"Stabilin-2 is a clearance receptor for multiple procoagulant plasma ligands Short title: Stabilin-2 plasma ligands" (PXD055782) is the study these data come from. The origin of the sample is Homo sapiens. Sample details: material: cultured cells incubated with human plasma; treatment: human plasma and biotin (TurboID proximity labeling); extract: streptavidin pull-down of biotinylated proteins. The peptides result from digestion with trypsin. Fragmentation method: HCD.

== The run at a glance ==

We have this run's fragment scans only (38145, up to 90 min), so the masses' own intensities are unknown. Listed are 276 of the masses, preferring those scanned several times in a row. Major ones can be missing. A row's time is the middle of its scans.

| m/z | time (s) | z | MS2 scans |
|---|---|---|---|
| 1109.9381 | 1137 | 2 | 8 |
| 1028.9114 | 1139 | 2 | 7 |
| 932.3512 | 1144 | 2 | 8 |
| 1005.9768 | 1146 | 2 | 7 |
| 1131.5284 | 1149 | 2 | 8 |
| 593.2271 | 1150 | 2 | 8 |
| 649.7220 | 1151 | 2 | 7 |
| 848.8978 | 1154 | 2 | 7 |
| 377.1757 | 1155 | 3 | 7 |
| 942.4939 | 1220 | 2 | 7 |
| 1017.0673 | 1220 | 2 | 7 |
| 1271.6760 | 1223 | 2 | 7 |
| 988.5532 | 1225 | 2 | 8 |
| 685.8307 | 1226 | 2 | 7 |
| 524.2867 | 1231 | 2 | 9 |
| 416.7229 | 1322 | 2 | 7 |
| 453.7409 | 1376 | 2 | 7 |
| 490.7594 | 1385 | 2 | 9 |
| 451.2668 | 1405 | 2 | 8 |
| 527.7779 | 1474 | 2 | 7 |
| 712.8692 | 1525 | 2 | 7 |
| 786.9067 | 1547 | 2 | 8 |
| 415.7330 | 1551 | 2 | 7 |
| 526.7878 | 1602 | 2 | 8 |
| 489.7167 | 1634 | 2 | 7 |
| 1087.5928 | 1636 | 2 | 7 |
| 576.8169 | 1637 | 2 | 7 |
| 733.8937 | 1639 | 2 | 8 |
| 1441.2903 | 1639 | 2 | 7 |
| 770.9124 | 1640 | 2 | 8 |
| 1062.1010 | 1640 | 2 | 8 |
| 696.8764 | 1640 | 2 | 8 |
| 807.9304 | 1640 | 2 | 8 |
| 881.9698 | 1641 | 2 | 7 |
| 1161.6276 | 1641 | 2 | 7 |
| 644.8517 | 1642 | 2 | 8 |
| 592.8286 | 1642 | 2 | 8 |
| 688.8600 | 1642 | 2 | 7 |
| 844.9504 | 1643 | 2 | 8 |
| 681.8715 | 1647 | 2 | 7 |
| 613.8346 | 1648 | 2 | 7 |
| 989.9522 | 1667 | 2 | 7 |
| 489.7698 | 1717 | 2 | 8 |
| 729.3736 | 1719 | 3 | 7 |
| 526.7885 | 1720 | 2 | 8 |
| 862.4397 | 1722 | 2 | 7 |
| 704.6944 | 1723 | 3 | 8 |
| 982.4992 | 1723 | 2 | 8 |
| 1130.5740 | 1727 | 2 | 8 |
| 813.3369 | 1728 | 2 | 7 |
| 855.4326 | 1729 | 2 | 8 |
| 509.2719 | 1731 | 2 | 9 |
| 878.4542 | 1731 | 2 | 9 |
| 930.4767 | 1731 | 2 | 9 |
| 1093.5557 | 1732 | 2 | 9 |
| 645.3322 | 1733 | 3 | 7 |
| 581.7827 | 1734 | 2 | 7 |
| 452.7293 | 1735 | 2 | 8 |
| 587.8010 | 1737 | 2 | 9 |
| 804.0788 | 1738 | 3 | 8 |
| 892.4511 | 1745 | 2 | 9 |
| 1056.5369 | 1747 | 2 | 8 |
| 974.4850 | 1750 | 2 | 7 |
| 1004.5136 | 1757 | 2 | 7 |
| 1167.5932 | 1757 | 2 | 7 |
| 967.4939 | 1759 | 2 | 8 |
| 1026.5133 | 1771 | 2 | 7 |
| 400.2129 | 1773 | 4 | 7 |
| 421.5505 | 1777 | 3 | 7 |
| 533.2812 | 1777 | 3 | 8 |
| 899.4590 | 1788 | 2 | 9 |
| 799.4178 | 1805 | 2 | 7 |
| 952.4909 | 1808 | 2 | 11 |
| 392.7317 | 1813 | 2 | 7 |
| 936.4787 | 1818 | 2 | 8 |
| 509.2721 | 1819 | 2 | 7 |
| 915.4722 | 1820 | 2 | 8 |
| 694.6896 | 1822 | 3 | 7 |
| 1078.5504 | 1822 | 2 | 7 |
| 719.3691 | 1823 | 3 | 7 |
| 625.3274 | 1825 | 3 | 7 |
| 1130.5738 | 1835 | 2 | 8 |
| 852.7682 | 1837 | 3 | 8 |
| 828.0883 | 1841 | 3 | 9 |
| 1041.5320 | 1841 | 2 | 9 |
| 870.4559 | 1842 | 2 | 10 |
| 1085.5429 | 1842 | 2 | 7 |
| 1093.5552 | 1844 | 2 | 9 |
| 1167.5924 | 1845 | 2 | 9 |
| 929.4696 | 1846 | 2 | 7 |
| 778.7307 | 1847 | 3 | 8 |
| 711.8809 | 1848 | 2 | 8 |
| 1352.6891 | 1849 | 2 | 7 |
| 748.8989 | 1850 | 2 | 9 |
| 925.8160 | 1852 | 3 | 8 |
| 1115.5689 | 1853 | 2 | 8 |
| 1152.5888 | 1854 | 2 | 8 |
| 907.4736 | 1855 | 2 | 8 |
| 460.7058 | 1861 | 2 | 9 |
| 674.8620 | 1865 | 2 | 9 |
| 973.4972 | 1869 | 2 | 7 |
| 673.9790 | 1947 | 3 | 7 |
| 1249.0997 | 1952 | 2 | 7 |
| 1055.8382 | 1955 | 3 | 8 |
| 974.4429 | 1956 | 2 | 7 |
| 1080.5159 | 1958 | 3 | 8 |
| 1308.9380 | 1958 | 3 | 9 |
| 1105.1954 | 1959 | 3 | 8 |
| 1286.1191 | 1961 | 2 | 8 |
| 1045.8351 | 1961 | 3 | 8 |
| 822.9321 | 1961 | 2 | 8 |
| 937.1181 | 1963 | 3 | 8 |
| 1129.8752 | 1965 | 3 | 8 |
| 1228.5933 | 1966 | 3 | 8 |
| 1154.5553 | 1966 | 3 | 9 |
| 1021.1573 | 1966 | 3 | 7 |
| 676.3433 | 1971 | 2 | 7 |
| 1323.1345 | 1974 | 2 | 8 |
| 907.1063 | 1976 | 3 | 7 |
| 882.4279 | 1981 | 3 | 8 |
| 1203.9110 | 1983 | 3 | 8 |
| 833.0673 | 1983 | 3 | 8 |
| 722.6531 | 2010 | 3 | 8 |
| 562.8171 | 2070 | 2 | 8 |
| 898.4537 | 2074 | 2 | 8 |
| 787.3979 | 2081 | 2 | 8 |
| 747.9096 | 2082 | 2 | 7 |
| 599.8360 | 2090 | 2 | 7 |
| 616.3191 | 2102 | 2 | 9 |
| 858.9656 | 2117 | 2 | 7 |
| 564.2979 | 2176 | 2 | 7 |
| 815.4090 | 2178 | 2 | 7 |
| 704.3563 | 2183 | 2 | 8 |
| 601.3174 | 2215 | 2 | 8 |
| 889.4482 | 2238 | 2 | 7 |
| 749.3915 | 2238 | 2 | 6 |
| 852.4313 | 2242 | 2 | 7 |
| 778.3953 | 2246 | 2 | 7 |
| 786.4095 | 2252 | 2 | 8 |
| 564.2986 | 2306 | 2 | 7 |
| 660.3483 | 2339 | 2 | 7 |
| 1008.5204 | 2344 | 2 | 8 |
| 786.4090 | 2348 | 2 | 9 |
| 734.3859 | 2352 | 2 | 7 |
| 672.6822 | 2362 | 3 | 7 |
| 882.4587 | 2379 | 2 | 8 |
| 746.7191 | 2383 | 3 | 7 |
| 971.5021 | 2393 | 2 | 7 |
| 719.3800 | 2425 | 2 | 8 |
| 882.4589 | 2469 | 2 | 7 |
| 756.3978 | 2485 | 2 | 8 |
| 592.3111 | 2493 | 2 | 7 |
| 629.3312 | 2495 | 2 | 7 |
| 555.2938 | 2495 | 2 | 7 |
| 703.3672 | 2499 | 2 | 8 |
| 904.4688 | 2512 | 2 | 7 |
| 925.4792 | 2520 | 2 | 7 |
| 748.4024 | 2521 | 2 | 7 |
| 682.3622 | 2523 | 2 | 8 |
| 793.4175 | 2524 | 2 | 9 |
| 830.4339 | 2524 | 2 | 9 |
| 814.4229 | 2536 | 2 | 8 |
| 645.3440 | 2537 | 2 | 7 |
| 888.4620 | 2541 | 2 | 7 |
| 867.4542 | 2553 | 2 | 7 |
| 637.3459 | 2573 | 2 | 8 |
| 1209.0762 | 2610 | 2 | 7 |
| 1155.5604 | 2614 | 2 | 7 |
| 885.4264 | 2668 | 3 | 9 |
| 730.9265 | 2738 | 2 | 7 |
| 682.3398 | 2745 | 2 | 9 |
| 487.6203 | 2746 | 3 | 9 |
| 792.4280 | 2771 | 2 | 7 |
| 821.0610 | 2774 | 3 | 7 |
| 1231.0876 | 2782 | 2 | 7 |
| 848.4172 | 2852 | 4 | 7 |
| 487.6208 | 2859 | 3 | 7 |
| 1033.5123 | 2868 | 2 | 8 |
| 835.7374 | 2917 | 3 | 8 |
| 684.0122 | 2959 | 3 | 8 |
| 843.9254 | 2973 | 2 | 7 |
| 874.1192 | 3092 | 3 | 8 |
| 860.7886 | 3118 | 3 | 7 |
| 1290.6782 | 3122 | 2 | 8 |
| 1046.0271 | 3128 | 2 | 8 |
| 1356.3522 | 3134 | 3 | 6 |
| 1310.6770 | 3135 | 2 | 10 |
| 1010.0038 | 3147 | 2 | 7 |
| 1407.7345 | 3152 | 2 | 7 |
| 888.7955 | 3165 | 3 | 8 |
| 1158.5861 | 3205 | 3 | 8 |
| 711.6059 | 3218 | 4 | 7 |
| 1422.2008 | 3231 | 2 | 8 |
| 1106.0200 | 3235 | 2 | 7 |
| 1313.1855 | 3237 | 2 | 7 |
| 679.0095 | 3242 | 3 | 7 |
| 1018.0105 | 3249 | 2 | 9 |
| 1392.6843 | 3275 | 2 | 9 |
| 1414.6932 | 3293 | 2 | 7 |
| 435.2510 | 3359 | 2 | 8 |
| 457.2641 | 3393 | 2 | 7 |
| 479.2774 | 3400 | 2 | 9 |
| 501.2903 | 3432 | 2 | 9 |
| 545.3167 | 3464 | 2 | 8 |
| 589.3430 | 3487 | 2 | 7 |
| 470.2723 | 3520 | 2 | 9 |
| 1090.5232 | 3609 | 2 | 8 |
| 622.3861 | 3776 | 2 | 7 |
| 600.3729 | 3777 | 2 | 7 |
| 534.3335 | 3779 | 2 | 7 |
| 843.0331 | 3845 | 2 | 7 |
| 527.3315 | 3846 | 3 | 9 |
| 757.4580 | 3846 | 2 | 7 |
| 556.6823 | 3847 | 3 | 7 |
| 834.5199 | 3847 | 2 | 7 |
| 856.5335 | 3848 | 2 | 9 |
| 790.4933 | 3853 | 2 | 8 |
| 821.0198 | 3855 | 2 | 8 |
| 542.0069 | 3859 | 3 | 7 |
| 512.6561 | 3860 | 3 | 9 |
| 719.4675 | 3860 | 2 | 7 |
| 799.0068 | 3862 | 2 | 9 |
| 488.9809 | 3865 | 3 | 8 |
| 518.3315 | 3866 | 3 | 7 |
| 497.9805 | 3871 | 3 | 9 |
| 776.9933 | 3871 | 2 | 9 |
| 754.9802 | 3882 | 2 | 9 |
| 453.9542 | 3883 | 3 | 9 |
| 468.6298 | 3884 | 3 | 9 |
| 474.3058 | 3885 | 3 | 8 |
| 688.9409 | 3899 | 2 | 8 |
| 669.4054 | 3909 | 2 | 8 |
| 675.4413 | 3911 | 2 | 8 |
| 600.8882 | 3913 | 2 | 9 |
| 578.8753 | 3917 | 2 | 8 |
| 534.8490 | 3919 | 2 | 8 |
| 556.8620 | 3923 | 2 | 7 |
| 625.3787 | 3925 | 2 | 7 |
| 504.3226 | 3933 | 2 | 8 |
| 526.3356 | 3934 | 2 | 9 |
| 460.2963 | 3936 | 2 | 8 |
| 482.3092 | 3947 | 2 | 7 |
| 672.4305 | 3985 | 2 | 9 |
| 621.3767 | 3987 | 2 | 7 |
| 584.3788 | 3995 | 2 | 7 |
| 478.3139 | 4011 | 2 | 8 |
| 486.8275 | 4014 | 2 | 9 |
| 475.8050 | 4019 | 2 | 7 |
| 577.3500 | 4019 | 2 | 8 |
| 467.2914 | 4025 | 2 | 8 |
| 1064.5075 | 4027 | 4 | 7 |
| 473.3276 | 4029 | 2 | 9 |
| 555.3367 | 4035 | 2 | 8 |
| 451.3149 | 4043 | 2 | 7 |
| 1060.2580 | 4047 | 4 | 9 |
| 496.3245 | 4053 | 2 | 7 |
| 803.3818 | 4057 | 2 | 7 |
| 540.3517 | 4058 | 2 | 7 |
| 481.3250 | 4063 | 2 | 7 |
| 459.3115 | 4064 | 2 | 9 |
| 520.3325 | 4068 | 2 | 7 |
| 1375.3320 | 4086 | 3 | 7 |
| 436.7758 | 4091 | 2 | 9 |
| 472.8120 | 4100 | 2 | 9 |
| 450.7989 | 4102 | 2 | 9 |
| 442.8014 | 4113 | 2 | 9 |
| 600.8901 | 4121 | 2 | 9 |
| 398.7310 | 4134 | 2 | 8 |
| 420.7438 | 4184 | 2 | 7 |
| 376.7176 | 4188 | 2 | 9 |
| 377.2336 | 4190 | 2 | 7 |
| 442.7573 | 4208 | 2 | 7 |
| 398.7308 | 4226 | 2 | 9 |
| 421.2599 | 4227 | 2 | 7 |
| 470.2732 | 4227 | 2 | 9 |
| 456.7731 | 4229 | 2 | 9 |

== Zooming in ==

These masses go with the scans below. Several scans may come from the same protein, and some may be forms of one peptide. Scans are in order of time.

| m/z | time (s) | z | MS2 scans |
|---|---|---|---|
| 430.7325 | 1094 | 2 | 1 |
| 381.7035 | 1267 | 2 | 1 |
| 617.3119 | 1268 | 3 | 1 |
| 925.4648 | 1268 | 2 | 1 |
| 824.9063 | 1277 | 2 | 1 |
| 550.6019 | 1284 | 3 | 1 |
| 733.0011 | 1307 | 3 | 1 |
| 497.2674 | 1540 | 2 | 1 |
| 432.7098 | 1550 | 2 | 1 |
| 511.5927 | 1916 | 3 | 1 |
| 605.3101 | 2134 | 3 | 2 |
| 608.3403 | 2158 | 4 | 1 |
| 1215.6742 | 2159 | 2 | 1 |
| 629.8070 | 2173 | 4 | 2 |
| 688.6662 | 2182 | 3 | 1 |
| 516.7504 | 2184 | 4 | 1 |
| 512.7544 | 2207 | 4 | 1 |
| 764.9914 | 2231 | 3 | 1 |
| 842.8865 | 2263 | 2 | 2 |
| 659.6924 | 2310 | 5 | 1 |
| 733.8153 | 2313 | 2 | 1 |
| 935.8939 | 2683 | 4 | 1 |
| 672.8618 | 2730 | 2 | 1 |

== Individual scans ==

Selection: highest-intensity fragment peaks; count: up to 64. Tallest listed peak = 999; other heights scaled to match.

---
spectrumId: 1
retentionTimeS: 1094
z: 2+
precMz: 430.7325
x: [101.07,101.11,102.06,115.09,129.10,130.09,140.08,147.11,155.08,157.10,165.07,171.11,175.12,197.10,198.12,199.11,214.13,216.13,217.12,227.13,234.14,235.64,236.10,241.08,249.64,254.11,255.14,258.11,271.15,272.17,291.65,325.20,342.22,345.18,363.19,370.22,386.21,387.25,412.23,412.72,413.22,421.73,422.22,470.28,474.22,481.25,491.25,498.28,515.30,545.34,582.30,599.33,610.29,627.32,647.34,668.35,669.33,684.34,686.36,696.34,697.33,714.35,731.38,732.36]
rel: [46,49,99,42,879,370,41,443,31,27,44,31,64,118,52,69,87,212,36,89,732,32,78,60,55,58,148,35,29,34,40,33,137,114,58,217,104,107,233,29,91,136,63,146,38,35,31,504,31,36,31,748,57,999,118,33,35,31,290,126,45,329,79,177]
Proposed peptide: GRGVQESK
Confidence in the match: 99%
What each peak is:
101.07,imm(Q)
101.11,imm(K)
102.06,imm(E)
129.10,y1-H2O+
130.09,y1-NH3+
147.11,y1+
157.10,internal GV
197.10,b2-NH3+
214.13,b2+
216.13,y2-H2O+
217.12,y2-NH3+
234.14,y2+
249.64,b5++
258.11,internal QE
271.15,b3+
342.22,a4+
345.18,y3-H2O+
363.19,y3+
370.22,b4+
421.73,precursor-H2O++
422.22,precursor-NH3++
470.28,a5+
474.22,y4-NH3+
481.25,b5-NH3+
491.25,y4+
498.28,b5+
599.33,a6+
610.29,b6-NH3+
627.32,b6+
647.34,y6+
686.36,a7+
696.34,b7-H2O+
714.35,b7+

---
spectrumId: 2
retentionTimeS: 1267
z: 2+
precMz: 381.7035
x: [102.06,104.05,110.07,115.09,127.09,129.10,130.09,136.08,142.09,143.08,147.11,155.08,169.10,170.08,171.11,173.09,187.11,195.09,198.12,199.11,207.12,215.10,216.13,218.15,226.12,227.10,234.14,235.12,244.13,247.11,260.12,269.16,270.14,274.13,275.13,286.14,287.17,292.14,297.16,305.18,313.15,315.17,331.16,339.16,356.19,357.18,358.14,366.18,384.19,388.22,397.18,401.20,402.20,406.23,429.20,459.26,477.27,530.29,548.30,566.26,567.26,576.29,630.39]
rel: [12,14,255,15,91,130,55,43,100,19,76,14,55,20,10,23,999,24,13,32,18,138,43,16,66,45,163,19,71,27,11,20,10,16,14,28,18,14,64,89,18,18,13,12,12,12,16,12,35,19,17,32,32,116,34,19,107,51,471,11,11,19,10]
Proposed peptide: DVAATASK
Confidence in the match: 99%
What each peak is:
115.09,internal AA-CO
129.10,y1-H2O+
130.09,y1-NH3+
143.08,internal AA
147.11,y1+
155.08,internal AT-H2O
171.11,internal VA
173.09,internal AT
187.11,a2+
215.10,b2+
216.13,y2-H2O+
226.12,internal AAT-H2O
234.14,y2+
244.13,internal AAT
260.12,internal TAS
286.14,b3+
287.17,y3-H2O+
305.18,y3+
315.17,internal AATA
331.16,internal ATAS
339.16,b4-H2O+
357.18,b4+
388.22,y4-H2O+
406.23,y4+
459.26,y5-H2O+
477.27,y5+
530.29,y6-H2O+
548.30,y6+

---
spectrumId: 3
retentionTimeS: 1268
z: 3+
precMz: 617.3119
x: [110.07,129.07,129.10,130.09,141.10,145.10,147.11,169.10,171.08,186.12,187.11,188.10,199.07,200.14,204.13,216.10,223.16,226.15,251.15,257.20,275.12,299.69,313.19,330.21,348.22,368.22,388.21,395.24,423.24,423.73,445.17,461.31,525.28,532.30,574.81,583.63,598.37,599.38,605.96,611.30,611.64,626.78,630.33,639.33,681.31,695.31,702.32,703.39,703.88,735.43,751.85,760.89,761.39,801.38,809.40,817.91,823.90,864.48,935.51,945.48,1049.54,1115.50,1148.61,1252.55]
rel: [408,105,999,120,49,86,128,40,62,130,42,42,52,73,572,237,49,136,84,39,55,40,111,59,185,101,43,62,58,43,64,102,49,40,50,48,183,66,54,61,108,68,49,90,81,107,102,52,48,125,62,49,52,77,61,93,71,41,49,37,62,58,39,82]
Proposed peptide: unidentified

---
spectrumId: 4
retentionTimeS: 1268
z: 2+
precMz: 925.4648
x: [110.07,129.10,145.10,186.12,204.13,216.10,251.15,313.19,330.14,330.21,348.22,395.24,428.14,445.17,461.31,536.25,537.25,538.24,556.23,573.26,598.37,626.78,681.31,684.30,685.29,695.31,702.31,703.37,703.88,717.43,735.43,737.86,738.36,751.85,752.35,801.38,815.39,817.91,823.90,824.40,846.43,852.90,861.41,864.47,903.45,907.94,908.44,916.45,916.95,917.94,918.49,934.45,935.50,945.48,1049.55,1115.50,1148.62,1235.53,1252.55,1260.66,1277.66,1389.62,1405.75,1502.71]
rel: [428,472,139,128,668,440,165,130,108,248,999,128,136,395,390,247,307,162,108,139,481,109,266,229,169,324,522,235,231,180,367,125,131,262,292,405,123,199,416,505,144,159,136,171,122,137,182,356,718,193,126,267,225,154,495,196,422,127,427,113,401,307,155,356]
Proposed peptide: no confident match

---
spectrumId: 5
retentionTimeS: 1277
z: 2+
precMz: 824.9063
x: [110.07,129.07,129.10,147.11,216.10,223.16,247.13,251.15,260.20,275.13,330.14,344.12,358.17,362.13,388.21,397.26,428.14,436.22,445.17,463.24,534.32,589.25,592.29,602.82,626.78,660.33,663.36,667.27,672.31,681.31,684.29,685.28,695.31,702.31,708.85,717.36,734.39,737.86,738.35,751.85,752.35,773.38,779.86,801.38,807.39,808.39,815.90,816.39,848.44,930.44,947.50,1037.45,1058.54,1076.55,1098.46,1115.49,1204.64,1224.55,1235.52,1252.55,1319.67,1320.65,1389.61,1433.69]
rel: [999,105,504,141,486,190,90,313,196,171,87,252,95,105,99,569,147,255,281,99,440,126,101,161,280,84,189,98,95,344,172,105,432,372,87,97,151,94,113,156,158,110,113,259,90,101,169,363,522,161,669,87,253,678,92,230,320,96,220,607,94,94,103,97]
Proposed peptide: TNNDKEVNAEHHIK
Confidence in the match: 99%
What each peak is:
110.07,imm(H)
129.10,y1-H2O+
147.11,y1+
216.10,b2+
223.16,internal HI-CO
247.13,internal HH-CO
251.15,internal HI
260.20,y2+
275.13,internal HH
330.14,b3+
344.12,internal NND
388.21,internal HHI
397.26,y3+
428.14,b4-NH3+
445.17,b4+
534.32,y4+
602.82,y10++
626.78,b11++
660.33,y11++
663.36,y5+
684.29,b6-H2O+
685.28,b6-NH3+
695.31,b12++
702.31,b6+
708.85,y12-NH3++
717.36,y12++
734.39,y6+
751.85,b13++
752.35,b13++ isotope
773.38,a7+
801.38,b7+
815.90,precursor-H2O++
816.39,precursor-NH3++
848.44,y7+
947.50,y8+
1058.54,y9-H2O+
1076.55,y9+
1098.46,b10-NH3+
1115.49,b10+
1204.64,y10+
1235.52,b11-NH3+
1252.55,b11+
1319.67,y11+
1389.61,b12+
1433.69,y12+

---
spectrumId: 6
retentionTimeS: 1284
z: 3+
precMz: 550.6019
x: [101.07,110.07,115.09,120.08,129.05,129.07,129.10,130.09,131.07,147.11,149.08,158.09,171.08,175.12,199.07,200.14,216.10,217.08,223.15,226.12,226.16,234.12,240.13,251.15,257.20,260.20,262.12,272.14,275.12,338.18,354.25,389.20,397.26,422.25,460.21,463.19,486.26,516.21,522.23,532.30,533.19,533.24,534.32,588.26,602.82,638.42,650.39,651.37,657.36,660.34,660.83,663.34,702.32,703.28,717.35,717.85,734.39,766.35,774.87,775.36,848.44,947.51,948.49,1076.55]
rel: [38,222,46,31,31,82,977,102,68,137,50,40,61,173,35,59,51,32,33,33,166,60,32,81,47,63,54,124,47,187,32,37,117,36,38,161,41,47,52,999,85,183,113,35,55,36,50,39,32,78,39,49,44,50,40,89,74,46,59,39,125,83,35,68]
Compared with scan 5, this peptide measures about 0.99 Da heavier. Shared peaks include scan 5's y3+, y4+, y6+, y7+, y8+, y9+, y10++ and y11++. Moved by the same mass, divided by the ion's charge: scan 5's y12++ to 717.85.
Proposed peptide: TNN[Deamidated]DKEVNAEHHIK
Confidence in the match: 95%
What each peak is:
110.07,imm(H)
129.10,y1-H2O+
130.09,y1-NH3+
147.11,y1+
199.07,b2-NH3+
216.10,b2+
260.20,y2+
397.26,y3+
534.32,y4+
602.82,y10++
660.34,y11++
717.85,y12++
734.39,y6+
774.87,y13++
848.44,y7+
947.51,y8+
1076.55,y9+

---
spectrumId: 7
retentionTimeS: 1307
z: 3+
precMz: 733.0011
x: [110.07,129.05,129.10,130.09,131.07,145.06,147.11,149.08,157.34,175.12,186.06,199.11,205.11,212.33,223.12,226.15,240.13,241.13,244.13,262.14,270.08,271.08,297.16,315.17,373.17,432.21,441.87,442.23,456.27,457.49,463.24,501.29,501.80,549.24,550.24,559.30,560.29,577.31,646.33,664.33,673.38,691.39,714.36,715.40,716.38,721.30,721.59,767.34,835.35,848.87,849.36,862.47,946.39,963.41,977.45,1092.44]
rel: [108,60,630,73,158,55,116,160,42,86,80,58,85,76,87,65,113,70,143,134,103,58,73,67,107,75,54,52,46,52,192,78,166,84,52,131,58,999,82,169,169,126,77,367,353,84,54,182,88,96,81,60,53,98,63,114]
Proposed peptide: SGVEKYPTDKEQNSNEEDK
Confidence in the match: 99%
What each peak is:
129.10,y1-H2O+
130.09,y1-NH3+
145.06,b2+
147.11,y1+
244.13,b3+
262.14,y2+
373.17,b4+
442.23,internal PTDK
646.33,b6-H2O+
664.33,b6+
721.30,y6+
767.34,y13++
835.35,y7+
848.87,y14++
946.39,y8-NH3+
963.41,y8+
1092.44,y9+

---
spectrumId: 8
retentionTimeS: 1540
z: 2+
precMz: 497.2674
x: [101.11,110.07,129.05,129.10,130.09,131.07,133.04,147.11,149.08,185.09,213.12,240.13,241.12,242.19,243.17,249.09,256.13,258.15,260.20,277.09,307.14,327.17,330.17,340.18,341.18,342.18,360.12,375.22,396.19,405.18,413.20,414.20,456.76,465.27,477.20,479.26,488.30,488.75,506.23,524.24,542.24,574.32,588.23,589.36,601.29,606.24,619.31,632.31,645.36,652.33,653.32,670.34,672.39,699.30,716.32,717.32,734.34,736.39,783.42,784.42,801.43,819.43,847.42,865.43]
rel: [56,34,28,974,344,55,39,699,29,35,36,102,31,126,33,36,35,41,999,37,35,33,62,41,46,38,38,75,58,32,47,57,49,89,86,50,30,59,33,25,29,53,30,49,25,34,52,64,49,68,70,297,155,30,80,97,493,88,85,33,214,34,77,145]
Proposed peptide: KEM[Oxidation]TLDLK
Confidence in the match: 99%
What each peak is:
101.11,a1+
129.10,y1-H2O+
130.09,y1-NH3+
147.11,y1+
240.13,b2-H2O+
241.12,b2-NH3+
242.19,y2-H2O+
243.17,y2-NH3+
249.09,internal M[Oxidation]T
258.15,b2+
260.20,y2+
277.09,internal EM[Oxidation]
330.17,internal TLD
341.18,b3-CH4SO+
375.22,y3+
405.18,b3+
465.27,precursor-CH4SO++
477.20,internal M[Oxidation]TLD
488.30,y4+
488.75,precursor-NH3++
506.23,b4+
589.36,y5+
619.31,b5+
670.34,b6-CH4SO+
672.39,y6-CH4SO+
716.32,b6-H2O+
717.32,b6-NH3+
734.34,b6+
736.39,y6+
783.42,b7-CH4SO+
801.43,y7-CH4SO+
819.43,a7+
847.42,b7+
865.43,y7+

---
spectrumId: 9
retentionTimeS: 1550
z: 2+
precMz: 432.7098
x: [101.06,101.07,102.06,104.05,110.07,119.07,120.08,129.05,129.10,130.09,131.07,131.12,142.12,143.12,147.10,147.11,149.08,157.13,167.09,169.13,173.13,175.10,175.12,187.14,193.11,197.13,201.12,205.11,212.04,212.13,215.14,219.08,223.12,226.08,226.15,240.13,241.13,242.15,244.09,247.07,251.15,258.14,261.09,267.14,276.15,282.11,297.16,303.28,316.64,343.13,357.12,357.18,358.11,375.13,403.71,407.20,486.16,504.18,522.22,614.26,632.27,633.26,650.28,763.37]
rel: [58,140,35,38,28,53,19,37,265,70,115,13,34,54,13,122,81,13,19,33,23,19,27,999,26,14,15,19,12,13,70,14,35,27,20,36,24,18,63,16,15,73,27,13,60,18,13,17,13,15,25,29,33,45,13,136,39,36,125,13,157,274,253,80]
Proposed peptide: TLQDMEK
Confidence in the match: 99%
What each peak is:
101.07,imm(Q)
102.06,imm(E)
104.05,imm(M)
129.10,y1-H2O+
130.09,y1-NH3+
147.11,y1+
187.14,a2+
197.13,b2-H2O+
215.14,b2+
219.08,internal DM-CO
242.15,internal LQ
244.09,internal QD
247.07,internal DM
258.14,y2-H2O+
261.09,internal ME
276.15,y2+
316.64,y5-H2O++
357.18,internal LQD
375.13,internal QDM
407.20,y3+
504.18,internal QDME
522.22,y4+
632.27,y5-H2O+
633.26,y5-NH3+
650.28,y5+
763.37,y6+

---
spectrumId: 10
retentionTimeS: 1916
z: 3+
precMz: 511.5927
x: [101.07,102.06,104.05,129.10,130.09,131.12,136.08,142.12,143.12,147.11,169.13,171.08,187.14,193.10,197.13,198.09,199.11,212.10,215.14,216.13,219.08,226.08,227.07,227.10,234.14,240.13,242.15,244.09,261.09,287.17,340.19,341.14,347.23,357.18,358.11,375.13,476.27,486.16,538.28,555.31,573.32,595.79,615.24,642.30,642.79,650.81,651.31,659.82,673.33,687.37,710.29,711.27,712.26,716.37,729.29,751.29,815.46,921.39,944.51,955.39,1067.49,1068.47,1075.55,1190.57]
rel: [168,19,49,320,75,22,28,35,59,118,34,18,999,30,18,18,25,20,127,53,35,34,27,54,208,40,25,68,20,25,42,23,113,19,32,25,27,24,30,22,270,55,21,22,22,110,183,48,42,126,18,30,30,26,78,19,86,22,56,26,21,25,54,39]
Against scan 9, this peptide measures about 668.35 Da heavier. The peaks in common include scan 9's b2+ and y1+. Shifted by that mass: that scan's y2+ to 944.51 (y8+ here), y3+ to 1075.55 (y9+ here), y4+ to 1190.57 (y10+ here).
Proposed peptide: TLQDMEKNPELSK
Confidence in the match: 99%
What each peak is:
101.07,imm(Q)
102.06,imm(E)
104.05,imm(M)
129.10,y1-H2O+
130.09,y1-NH3+
147.11,y1+
187.14,a2+
197.13,b2-H2O+
199.11,internal PE-CO
212.10,internal NP
215.14,b2+
216.13,y2-H2O+
227.10,internal PE
234.14,y2+
242.15,internal LQ
244.09,internal QD
261.09,internal ME
287.17,y5++
340.19,internal PEL
341.14,internal NPE
347.23,y3+
357.18,internal LQD
375.13,internal QDM
476.27,y4+
538.28,y9++
555.31,y5-H2O+
573.32,y5+
595.79,y10++
650.81,y11-H2O++
651.31,y11-NH3++
659.82,y11++
687.37,y6+
716.37,y12++
815.46,y7+
944.51,y8+
1075.55,y9+
1190.57,y10+

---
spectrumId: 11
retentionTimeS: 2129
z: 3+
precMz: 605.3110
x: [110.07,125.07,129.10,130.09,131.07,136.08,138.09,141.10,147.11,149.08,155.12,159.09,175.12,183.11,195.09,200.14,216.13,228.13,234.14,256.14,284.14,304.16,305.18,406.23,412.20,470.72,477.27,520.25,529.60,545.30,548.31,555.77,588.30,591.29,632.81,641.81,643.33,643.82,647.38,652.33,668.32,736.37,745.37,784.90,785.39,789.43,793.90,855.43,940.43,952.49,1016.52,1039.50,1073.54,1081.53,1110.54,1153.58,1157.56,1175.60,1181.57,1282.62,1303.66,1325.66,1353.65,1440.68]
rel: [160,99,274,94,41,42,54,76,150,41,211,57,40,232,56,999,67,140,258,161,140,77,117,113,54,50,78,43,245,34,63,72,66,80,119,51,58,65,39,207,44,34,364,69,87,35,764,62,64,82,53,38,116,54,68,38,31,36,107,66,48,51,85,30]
Against scan 2, this peptide measures about 1051.52 Da heavier. The peaks in common include scan 2's y1+, y2+, y3+, y4+, y5+ and y6+.
Proposed peptide: NLPWQQERDVAATASK
Confidence in the match: 99%
What each peak is:
129.10,y1-H2O+
130.09,y1-NH3+
147.11,y1+
159.09,imm(W)
200.14,a2+
216.13,y2-H2O+
228.13,b2+
234.14,y2+
256.14,internal PW-CO
284.14,internal PW
305.18,y3+
406.23,y4+
412.20,internal PWQ
477.27,y5+
529.60,y14+++
548.31,y6+
588.30,y11++
643.33,y12-H2O++
643.82,y12-NH3++
647.38,y7+
652.33,y12++
736.37,y13-H2O++
745.37,y13++
784.90,y14-H2O++
785.39,y14-NH3++
793.90,y14++
1175.60,y11+
1303.66,y12+

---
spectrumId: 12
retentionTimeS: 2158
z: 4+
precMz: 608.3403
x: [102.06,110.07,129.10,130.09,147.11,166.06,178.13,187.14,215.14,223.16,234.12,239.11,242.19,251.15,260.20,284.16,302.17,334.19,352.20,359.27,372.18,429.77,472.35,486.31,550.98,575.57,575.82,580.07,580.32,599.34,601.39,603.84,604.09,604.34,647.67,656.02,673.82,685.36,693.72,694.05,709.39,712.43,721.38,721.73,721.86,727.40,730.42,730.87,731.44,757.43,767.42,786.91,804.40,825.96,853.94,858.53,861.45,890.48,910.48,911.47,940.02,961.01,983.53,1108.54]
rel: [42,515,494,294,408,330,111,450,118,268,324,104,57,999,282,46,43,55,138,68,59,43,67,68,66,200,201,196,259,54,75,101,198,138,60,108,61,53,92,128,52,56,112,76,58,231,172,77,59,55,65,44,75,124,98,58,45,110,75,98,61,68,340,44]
Proposed peptide: LHTLSVEHQREELKEELVLK
Confidence in the match: 99%
What each peak is:
102.06,imm(E)
110.07,imm(H)
129.10,y1-H2O+
130.09,y1-NH3+
147.11,y1+
187.14,internal TL-CO
215.14,internal TL
223.16,a2+
239.11,internal HT
242.19,y2-H2O+
251.15,b2+
260.20,y2+
284.16,internal TLS-H2O
302.17,internal TLS
334.19,b3-H2O+
352.20,b3+
359.27,y3+
372.18,internal EEL
429.77,y7++
472.35,y4+
486.31,y8++
550.98,y13+++
580.07,y19++++
580.32,y19++++ isotope
601.39,y5+
603.84,precursor-H2O++++
604.09,precursor-NH3++++
604.34,precursor-NH3++++ isotope
656.02,y16+++
693.72,y17+++
694.05,y17+++ isotope
712.43,y6-H2O+
727.40,y18+++
757.43,y12++
786.91,b13++
825.96,y13++
858.53,y7+
890.48,y14++
940.02,y15++
983.53,y16++

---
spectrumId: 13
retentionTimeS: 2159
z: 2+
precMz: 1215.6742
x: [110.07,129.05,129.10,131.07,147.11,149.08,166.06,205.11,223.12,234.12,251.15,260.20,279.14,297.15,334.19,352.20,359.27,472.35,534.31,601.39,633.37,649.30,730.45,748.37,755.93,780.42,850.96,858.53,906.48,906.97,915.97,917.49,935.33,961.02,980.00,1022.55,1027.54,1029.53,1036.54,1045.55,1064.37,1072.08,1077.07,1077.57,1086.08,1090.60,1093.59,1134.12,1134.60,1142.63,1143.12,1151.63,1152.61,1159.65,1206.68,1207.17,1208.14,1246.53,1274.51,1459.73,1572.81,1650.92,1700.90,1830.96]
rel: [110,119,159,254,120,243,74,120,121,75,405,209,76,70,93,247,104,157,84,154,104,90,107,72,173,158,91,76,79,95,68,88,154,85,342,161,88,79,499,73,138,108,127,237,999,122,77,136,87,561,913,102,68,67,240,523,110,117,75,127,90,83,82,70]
The same neutral mass as scan 12, in a different charge state and at about the same time. Shared peaks include scan 12's b2+, b3+, y1+, y2+, y3+, y4+, y5+ and y7+.
Proposed peptide: LHTLSVEHQREELKEELVLK
Confidence in the match: 99%
What each peak is:
110.07,imm(H)
129.10,y1-H2O+
147.11,y1+
251.15,b2+
260.20,y2+
334.19,b3-H2O+
352.20,b3+
359.27,y3+
472.35,y4+
534.31,b5-H2O+
601.39,y5+
633.37,b6-H2O+
780.42,b7+
850.96,b14++
858.53,y7+
906.48,b15-H2O++
906.97,b15-NH3++
917.49,b8+
980.00,b16++
1027.54,b9-H2O+
1036.54,b17++
1045.55,b9+
1077.07,b18-H2O++
1077.57,b18-NH3++
1086.08,b18++
1090.60,y18++
1134.12,b19-NH3++
1142.63,b19++
1206.68,precursor-H2O++
1207.17,precursor-NH3++
1459.73,b12+
1572.81,b13+
1650.92,y13+
1700.90,b14+

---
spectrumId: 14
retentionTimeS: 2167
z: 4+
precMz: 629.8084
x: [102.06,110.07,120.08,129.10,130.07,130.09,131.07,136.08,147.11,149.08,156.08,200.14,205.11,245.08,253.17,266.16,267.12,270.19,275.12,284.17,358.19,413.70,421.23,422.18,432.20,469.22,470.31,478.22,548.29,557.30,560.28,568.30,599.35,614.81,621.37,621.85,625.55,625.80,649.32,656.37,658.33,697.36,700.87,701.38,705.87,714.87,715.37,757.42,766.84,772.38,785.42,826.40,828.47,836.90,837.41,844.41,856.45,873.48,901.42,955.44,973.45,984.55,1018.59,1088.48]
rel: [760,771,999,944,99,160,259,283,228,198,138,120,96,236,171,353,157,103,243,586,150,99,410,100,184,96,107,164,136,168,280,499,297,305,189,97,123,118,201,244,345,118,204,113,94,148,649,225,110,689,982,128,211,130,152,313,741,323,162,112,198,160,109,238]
Proposed peptide: IRLSEGEAKEDSLDEEFFHHK
Confidence in the match: 99%
What each peak is:
102.06,imm(E)
110.07,imm(H)
120.08,imm(F)
129.10,y1-H2O+
130.09,y1-NH3+
147.11,y1+
200.14,internal AK
245.08,internal ED
253.17,b2-NH3+
266.16,y2-H2O+
270.19,b2+
275.12,internal HH
284.17,y2+
358.19,y5++
413.70,y6-H2O++
421.23,y3+
432.20,internal FFH
470.31,b4+
478.22,y7-H2O++
548.29,b10-H2O++
557.30,b10++
568.30,y4+
599.35,b5+
614.81,b11++
625.55,precursor-NH3++++
625.80,precursor-NH3++++ isotope
649.32,b12-H2O++
656.37,b6+
658.33,b12++
705.87,b13-H2O++
714.87,b13++
715.37,y5+
757.42,a7+
766.84,y12++
772.38,b14++
785.42,b7+
826.40,y6-H2O+
836.90,b15++
837.41,b15++ isotope
844.41,y6+
856.45,b8+
901.42,b16++
955.44,y7-H2O+
973.45,y7+
984.55,b9+
1088.48,y8+

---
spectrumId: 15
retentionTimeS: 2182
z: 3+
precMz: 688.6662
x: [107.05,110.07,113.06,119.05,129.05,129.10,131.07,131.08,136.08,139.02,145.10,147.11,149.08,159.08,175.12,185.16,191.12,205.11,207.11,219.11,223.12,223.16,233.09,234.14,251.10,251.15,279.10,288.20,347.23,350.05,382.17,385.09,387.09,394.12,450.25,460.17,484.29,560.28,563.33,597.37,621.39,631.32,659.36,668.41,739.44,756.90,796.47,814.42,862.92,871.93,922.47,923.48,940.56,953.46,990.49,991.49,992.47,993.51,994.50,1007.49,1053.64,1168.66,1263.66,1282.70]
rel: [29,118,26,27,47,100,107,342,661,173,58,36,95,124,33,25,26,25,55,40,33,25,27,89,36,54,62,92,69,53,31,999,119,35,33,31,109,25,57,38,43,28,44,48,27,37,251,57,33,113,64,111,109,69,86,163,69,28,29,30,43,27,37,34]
Proposed peptide: unknown

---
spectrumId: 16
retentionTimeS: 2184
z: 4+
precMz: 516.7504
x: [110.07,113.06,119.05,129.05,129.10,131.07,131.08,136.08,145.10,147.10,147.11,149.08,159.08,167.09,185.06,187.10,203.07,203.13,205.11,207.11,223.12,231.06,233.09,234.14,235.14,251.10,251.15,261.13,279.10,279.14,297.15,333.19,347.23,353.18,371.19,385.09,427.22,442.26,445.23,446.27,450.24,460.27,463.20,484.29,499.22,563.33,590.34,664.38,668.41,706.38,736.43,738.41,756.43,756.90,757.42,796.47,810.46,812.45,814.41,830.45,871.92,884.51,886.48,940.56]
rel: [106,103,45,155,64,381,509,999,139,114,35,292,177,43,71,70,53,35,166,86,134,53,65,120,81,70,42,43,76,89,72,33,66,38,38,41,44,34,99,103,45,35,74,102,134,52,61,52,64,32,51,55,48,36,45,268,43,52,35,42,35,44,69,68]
Proposed peptide: none found

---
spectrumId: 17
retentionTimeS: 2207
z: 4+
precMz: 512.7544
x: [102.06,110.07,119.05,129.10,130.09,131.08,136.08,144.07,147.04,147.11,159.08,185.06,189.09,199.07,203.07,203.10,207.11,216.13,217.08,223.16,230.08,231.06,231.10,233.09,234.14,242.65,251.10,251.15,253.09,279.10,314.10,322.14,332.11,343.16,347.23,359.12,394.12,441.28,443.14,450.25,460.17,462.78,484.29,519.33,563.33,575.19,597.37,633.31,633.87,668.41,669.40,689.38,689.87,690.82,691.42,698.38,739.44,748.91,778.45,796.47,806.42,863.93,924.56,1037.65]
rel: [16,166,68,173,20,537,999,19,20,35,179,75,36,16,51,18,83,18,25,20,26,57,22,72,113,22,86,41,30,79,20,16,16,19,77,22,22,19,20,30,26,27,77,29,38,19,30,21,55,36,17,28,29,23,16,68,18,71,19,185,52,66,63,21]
Proposed peptide: SAYDDTENDLKGAAIHISK
Confidence in the match: 99%
What each peak is:
102.06,imm(E)
110.07,imm(H)
129.10,y1-H2O+
130.09,y1-NH3+
131.08,a2+
136.08,imm(Y)
147.11,y1+
159.08,b2+
189.09,internal DT-CO
199.07,internal DT-H2O
203.07,internal DD-CO
203.10,internal TE-CO
216.13,y2-H2O+
217.08,internal DT
223.16,internal IH-CO
230.08,internal ND
231.06,internal DD
231.10,internal TE
234.14,y2+
242.65,y4++
251.10,internal YD-CO
251.15,internal IH
279.10,internal YD
314.10,internal DDT-H2O
322.14,b3+
332.11,internal DDT
343.16,internal NDL
347.23,y3+
359.12,internal END
394.12,internal YDD
460.17,internal DTEN
462.78,y9++
484.29,y4+
519.33,y10++
597.37,y5+
633.87,y12++
668.41,y6+
689.38,y13-H2O++
689.87,y13-NH3++
698.38,y13++
739.44,y7+
748.91,y14++
778.45,y8-H2O+
796.47,y8+
806.42,y15++
863.93,y16++
924.56,y9+
1037.65,y10+

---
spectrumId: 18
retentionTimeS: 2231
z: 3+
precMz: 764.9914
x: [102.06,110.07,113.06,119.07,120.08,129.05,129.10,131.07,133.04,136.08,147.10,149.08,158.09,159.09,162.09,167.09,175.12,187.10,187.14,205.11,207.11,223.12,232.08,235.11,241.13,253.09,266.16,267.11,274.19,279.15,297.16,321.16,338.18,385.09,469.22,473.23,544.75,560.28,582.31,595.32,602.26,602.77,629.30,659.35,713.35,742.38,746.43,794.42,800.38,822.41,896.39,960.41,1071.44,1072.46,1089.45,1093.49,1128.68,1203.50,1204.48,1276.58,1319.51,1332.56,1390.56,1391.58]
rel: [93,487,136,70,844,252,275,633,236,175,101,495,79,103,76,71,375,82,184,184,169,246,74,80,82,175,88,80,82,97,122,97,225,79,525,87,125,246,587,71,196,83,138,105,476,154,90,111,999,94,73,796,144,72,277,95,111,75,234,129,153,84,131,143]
Proposed peptide: FSEHKLC[Carbamidomethyl]ADDEC[Carbamidomethyl]SMLMYR picked at isotope +1
Confidence in the match: 99%
What each peak is:
102.06,imm(E)
110.07,imm(H)
120.08,imm(F)
133.04,imm(C(cam))
136.08,imm(Y)
158.09,y1-NH3+
175.12,y1+
207.11,a2+
232.08,internal C[Carbamidomethyl]A
235.11,b2+
266.16,internal HK
267.11,internal EH
321.16,y2-NH3+
338.18,y2+
469.22,y3+
544.75,b9++
582.31,y4+
602.26,b10++
629.30,b5+
713.35,y5+
742.38,b6+
800.38,y6+
896.39,y14++
960.41,y7+
1089.45,y8+
1203.50,b10+
1204.48,y9+
1319.51,y10+
1332.56,b11+

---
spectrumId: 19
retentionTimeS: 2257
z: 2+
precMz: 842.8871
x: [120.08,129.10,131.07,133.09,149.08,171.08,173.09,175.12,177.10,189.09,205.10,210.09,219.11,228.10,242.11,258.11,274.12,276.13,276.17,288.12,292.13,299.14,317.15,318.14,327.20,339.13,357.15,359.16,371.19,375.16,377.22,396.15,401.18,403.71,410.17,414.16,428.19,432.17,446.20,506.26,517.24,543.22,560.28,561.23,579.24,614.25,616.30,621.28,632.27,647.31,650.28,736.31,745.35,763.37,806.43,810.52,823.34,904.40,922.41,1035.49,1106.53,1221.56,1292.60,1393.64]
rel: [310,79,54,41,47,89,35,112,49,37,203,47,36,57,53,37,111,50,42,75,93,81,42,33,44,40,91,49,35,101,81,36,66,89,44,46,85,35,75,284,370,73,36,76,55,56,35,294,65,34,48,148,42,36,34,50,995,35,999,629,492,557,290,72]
Proposed peptide: FGSTADALVSDDETTR
Confidence in the match: 99%
What each peak is:
120.08,imm(F)
171.08,internal ST-H2O
173.09,internal TA
175.12,y1+
177.10,a2+
189.09,internal ST
205.10,b2+
258.11,internal ADA
274.12,b3-H2O+
276.17,y2+
288.12,internal TAD
292.13,b3+
317.15,internal GSTA
359.16,internal TADA
371.19,internal ADAL
375.16,b4-H2O+
377.22,y3+
446.20,b5-H2O+
506.26,y4+
561.23,b6-H2O+
579.24,b6+
621.28,y5+
632.27,b7-H2O+
650.28,b7+
736.31,y6+
745.35,b8-H2O+
763.37,b8+
823.34,y7+
904.40,y8-H2O+
922.41,y8+
1035.49,y9+
1106.53,y10+
1221.56,y11+
1292.60,y12+
1393.64,y13+

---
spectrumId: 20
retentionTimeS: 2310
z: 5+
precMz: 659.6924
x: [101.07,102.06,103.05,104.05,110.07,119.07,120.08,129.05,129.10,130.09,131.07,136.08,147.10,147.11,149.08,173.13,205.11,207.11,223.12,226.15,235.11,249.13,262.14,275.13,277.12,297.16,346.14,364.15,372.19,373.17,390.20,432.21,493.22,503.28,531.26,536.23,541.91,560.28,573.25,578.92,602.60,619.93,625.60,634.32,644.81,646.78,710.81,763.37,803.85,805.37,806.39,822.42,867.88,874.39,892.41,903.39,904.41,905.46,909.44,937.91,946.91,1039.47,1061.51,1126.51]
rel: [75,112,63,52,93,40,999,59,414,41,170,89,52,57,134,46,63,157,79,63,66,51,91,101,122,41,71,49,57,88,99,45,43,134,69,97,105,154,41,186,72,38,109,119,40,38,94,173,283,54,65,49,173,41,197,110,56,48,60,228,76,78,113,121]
Proposed peptide: HHSHANSQANHAQGEQASFESFEEMLQDK
Confidence in the match: 99%
What each peak is:
101.07,imm(Q)
102.06,imm(E)
104.05,imm(M)
110.07,imm(H)
120.08,imm(F)
129.10,y1-H2O+
130.09,y1-NH3+
147.11,y1+
207.11,internal SF-CO
235.11,internal SF
262.14,y2+
275.13,b2+
277.12,internal FE
346.14,internal SFE-H2O
364.15,internal SFE
373.17,y3-NH3+
493.22,b14+++
503.28,y4+
536.23,b15+++
578.92,b16+++
602.60,b17+++
634.32,y5+
646.78,b12++
710.81,b13++
763.37,y6+
803.85,b15++
867.88,b16++
874.39,y7-H2O+
892.41,y7+
903.39,b17++
937.91,y16++
946.91,b18++
1039.47,y8+
1126.51,y9+

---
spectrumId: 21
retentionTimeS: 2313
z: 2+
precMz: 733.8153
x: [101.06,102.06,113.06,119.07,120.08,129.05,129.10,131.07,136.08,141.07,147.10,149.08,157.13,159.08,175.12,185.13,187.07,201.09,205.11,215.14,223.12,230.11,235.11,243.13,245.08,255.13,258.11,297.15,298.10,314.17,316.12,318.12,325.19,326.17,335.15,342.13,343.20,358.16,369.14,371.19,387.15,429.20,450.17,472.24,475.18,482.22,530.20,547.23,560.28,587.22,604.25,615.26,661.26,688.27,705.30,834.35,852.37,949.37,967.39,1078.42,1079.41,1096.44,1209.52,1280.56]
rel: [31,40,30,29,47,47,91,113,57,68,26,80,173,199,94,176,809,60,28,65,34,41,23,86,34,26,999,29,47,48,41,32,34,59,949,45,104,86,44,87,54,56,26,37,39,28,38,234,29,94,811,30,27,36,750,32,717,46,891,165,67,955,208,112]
Proposed peptide: GEALEDFTGPDC[Carbamidomethyl]R
Confidence in the match: 99%
What each peak is:
102.06,imm(E)
120.08,imm(F)
157.13,internal AL-CO
159.08,a2+
175.12,y1+
185.13,internal AL
187.07,b2+
201.09,internal EA
215.14,internal LE-CO
230.11,a3+
243.13,internal LE
245.08,internal ED
258.11,b3+
314.17,internal EAL
318.12,y2-NH3+
335.15,y2+
343.20,a4+
358.16,internal LED
371.19,b4+
429.20,internal ALED
450.17,y3+
482.22,b5-H2O+
530.20,y4-NH3+
547.23,y4+
587.22,y5-NH3+
604.25,y5+
615.26,b6+
688.27,y6-NH3+
705.30,y6+
834.35,y7-H2O+
852.37,y7+
967.39,y8+
1078.42,y9-H2O+
1079.41,y9-NH3+
1096.44,y9+
1209.52,y10+
1280.56,y11+

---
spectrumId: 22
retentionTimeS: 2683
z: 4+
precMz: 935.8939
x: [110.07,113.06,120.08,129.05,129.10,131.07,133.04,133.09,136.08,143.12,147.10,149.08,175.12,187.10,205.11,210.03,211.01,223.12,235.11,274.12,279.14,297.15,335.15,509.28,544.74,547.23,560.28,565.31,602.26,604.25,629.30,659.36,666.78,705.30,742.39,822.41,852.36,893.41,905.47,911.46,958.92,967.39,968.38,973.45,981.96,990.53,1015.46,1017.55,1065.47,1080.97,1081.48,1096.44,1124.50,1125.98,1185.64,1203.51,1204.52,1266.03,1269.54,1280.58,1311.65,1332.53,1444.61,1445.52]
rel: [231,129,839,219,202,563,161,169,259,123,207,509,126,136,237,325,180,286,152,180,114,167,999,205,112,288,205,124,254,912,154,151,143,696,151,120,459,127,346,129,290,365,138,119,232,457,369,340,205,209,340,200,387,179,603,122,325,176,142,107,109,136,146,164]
Proposed peptide: FSEHKLC[Carbamidomethyl]ADDEC[Carbamidomethyl]SMLMYRGEALEDFTGPDC[Carbamidomethyl]R picked at isotope +1
Confidence in the match: 99%
What each peak is:
110.07,imm(H)
120.08,imm(F)
133.04,imm(C(cam))
136.08,imm(Y)
175.12,y1+
235.11,b2+
274.12,y4++
335.15,y2+
544.74,b9++
547.23,y4+
602.26,b10++
604.25,y5+
629.30,b5+
666.78,b11++
705.30,y6+
742.39,b6+
852.36,y7+
893.41,y15++
958.92,y16++
967.39,y8+
973.45,b8+
1015.46,y17++
1080.97,y18++
1081.48,y18++ isotope
1096.44,y9+
1124.50,y19++
1203.51,b10+
1204.52,y20++
1266.03,b21++
1280.58,y11+
1332.53,b11+
1444.61,b24++

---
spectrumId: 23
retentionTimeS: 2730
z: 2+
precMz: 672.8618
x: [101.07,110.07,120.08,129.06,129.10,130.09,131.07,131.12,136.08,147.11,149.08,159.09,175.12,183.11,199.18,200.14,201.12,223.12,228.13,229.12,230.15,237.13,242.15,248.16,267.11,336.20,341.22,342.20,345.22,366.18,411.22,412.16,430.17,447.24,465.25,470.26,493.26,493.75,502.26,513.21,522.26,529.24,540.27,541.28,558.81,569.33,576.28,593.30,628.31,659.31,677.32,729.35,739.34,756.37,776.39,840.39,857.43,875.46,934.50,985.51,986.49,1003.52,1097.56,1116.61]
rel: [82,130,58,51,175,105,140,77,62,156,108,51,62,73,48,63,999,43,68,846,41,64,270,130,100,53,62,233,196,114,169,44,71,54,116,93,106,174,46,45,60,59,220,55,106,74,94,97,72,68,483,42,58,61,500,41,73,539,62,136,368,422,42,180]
Proposed peptide: DLIQVVHEYTK
Confidence in the match: 99%
What each peak is:
101.07,imm(Q)
110.07,imm(H)
129.10,y1-H2O+
130.09,y1-NH3+
136.08,imm(Y)
147.11,y1+
200.14,internal QV-CO
201.12,a2+
228.13,internal QV
229.12,b2+
230.15,y2-H2O+
237.13,internal VH
242.15,internal IQ
248.16,y2+
267.11,internal HE
336.20,internal VVH
341.22,internal IQV
342.20,b3+
366.18,internal VHE
411.22,y3+
412.16,internal HEY-H2O
430.17,internal HEY
465.25,internal VVHE
470.26,b4+
493.26,y8-H2O++
493.75,y8-NH3++
502.26,y8++
522.26,y4-H2O+
529.24,internal VHEY
540.27,y4+
558.81,y9++
569.33,b5+
659.31,y5-H2O+
677.32,y5+
776.39,y6+
875.46,y7+
934.50,b8+
985.51,y8-H2O+
986.49,y8-NH3+
1003.52,y8+
1097.56,b9+
1116.61,y9+

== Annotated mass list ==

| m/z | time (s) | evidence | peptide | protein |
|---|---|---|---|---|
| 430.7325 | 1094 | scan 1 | GRGVQESK | MIA3 |
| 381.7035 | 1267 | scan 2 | DVAATASK | MIA3 |
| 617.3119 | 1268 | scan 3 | not assigned | - |
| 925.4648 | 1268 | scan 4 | not assigned | - |
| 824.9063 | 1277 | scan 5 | TNNDKEVNAEHHIK | MIA3 |
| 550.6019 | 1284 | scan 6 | TNN[Deamidated]DKEVNAEHHIK | MIA3 |
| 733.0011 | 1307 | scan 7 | SGVEKYPTDKEQNSNEEDK | MIA3 |
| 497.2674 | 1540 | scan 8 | KEM[Oxidation]TLDLK | MIA3 |
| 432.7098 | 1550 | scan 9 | TLQDMEK | MIA3 |
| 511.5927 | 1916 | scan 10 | TLQDMEKNPELSK | MIA3 |
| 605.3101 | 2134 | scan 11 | NLPWQQERDVAATASK | MIA3 |
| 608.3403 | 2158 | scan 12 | LHTLSVEHQREELKEELVLK | MIA3 |
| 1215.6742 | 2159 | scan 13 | LHTLSVEHQREELKEELVLK | MIA3 |
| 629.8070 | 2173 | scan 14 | IRLSEGEAKEDSLDEEFFHHK | MIA3 |
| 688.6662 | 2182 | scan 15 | not assigned | - |
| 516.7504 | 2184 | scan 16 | not assigned | - |
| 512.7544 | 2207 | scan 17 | SAYDDTENDLKGAAIHISK | MIA3 |
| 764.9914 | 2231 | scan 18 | FSEHKLC[Carbamidomethyl]ADDEC[Carbamidomethyl]SMLMYR picked at isotope +1 | MIA3 |
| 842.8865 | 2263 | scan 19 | FGSTADALVSDDETTR | MIA3 |
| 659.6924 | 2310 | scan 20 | HHSHANSQANHAQGEQASFESFEEMLQDK | MIA3 |
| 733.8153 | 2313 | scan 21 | GEALEDFTGPDC[Carbamidomethyl]R | MIA3 |
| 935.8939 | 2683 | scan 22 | FSEHKLC[Carbamidomethyl]ADDEC[Carbamidomethyl]SMLMYRGEALEDFTGPDC[Carbamidomethyl]R picked at isotope +1 | MIA3 |
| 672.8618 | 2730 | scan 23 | DLIQVVHEYTK | MIA3 |

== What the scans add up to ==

- Scans 1, 2, 5, 6, 7, 8, 9, 10, 11, 12, 13, 14, 17, 18, 19, 20, 21, 22 and 23: 17 peptides of Transport and Golgi organization protein 1 homolog (MIA3, Q5JRA6). These scans cover residues 32-62, 100-110, 161-173, 209-237, 269-276, 279-294, 345-363, 452-465, 468-475, 519-537, 606-625, 654-669 and 675-695 of its 1907 residues.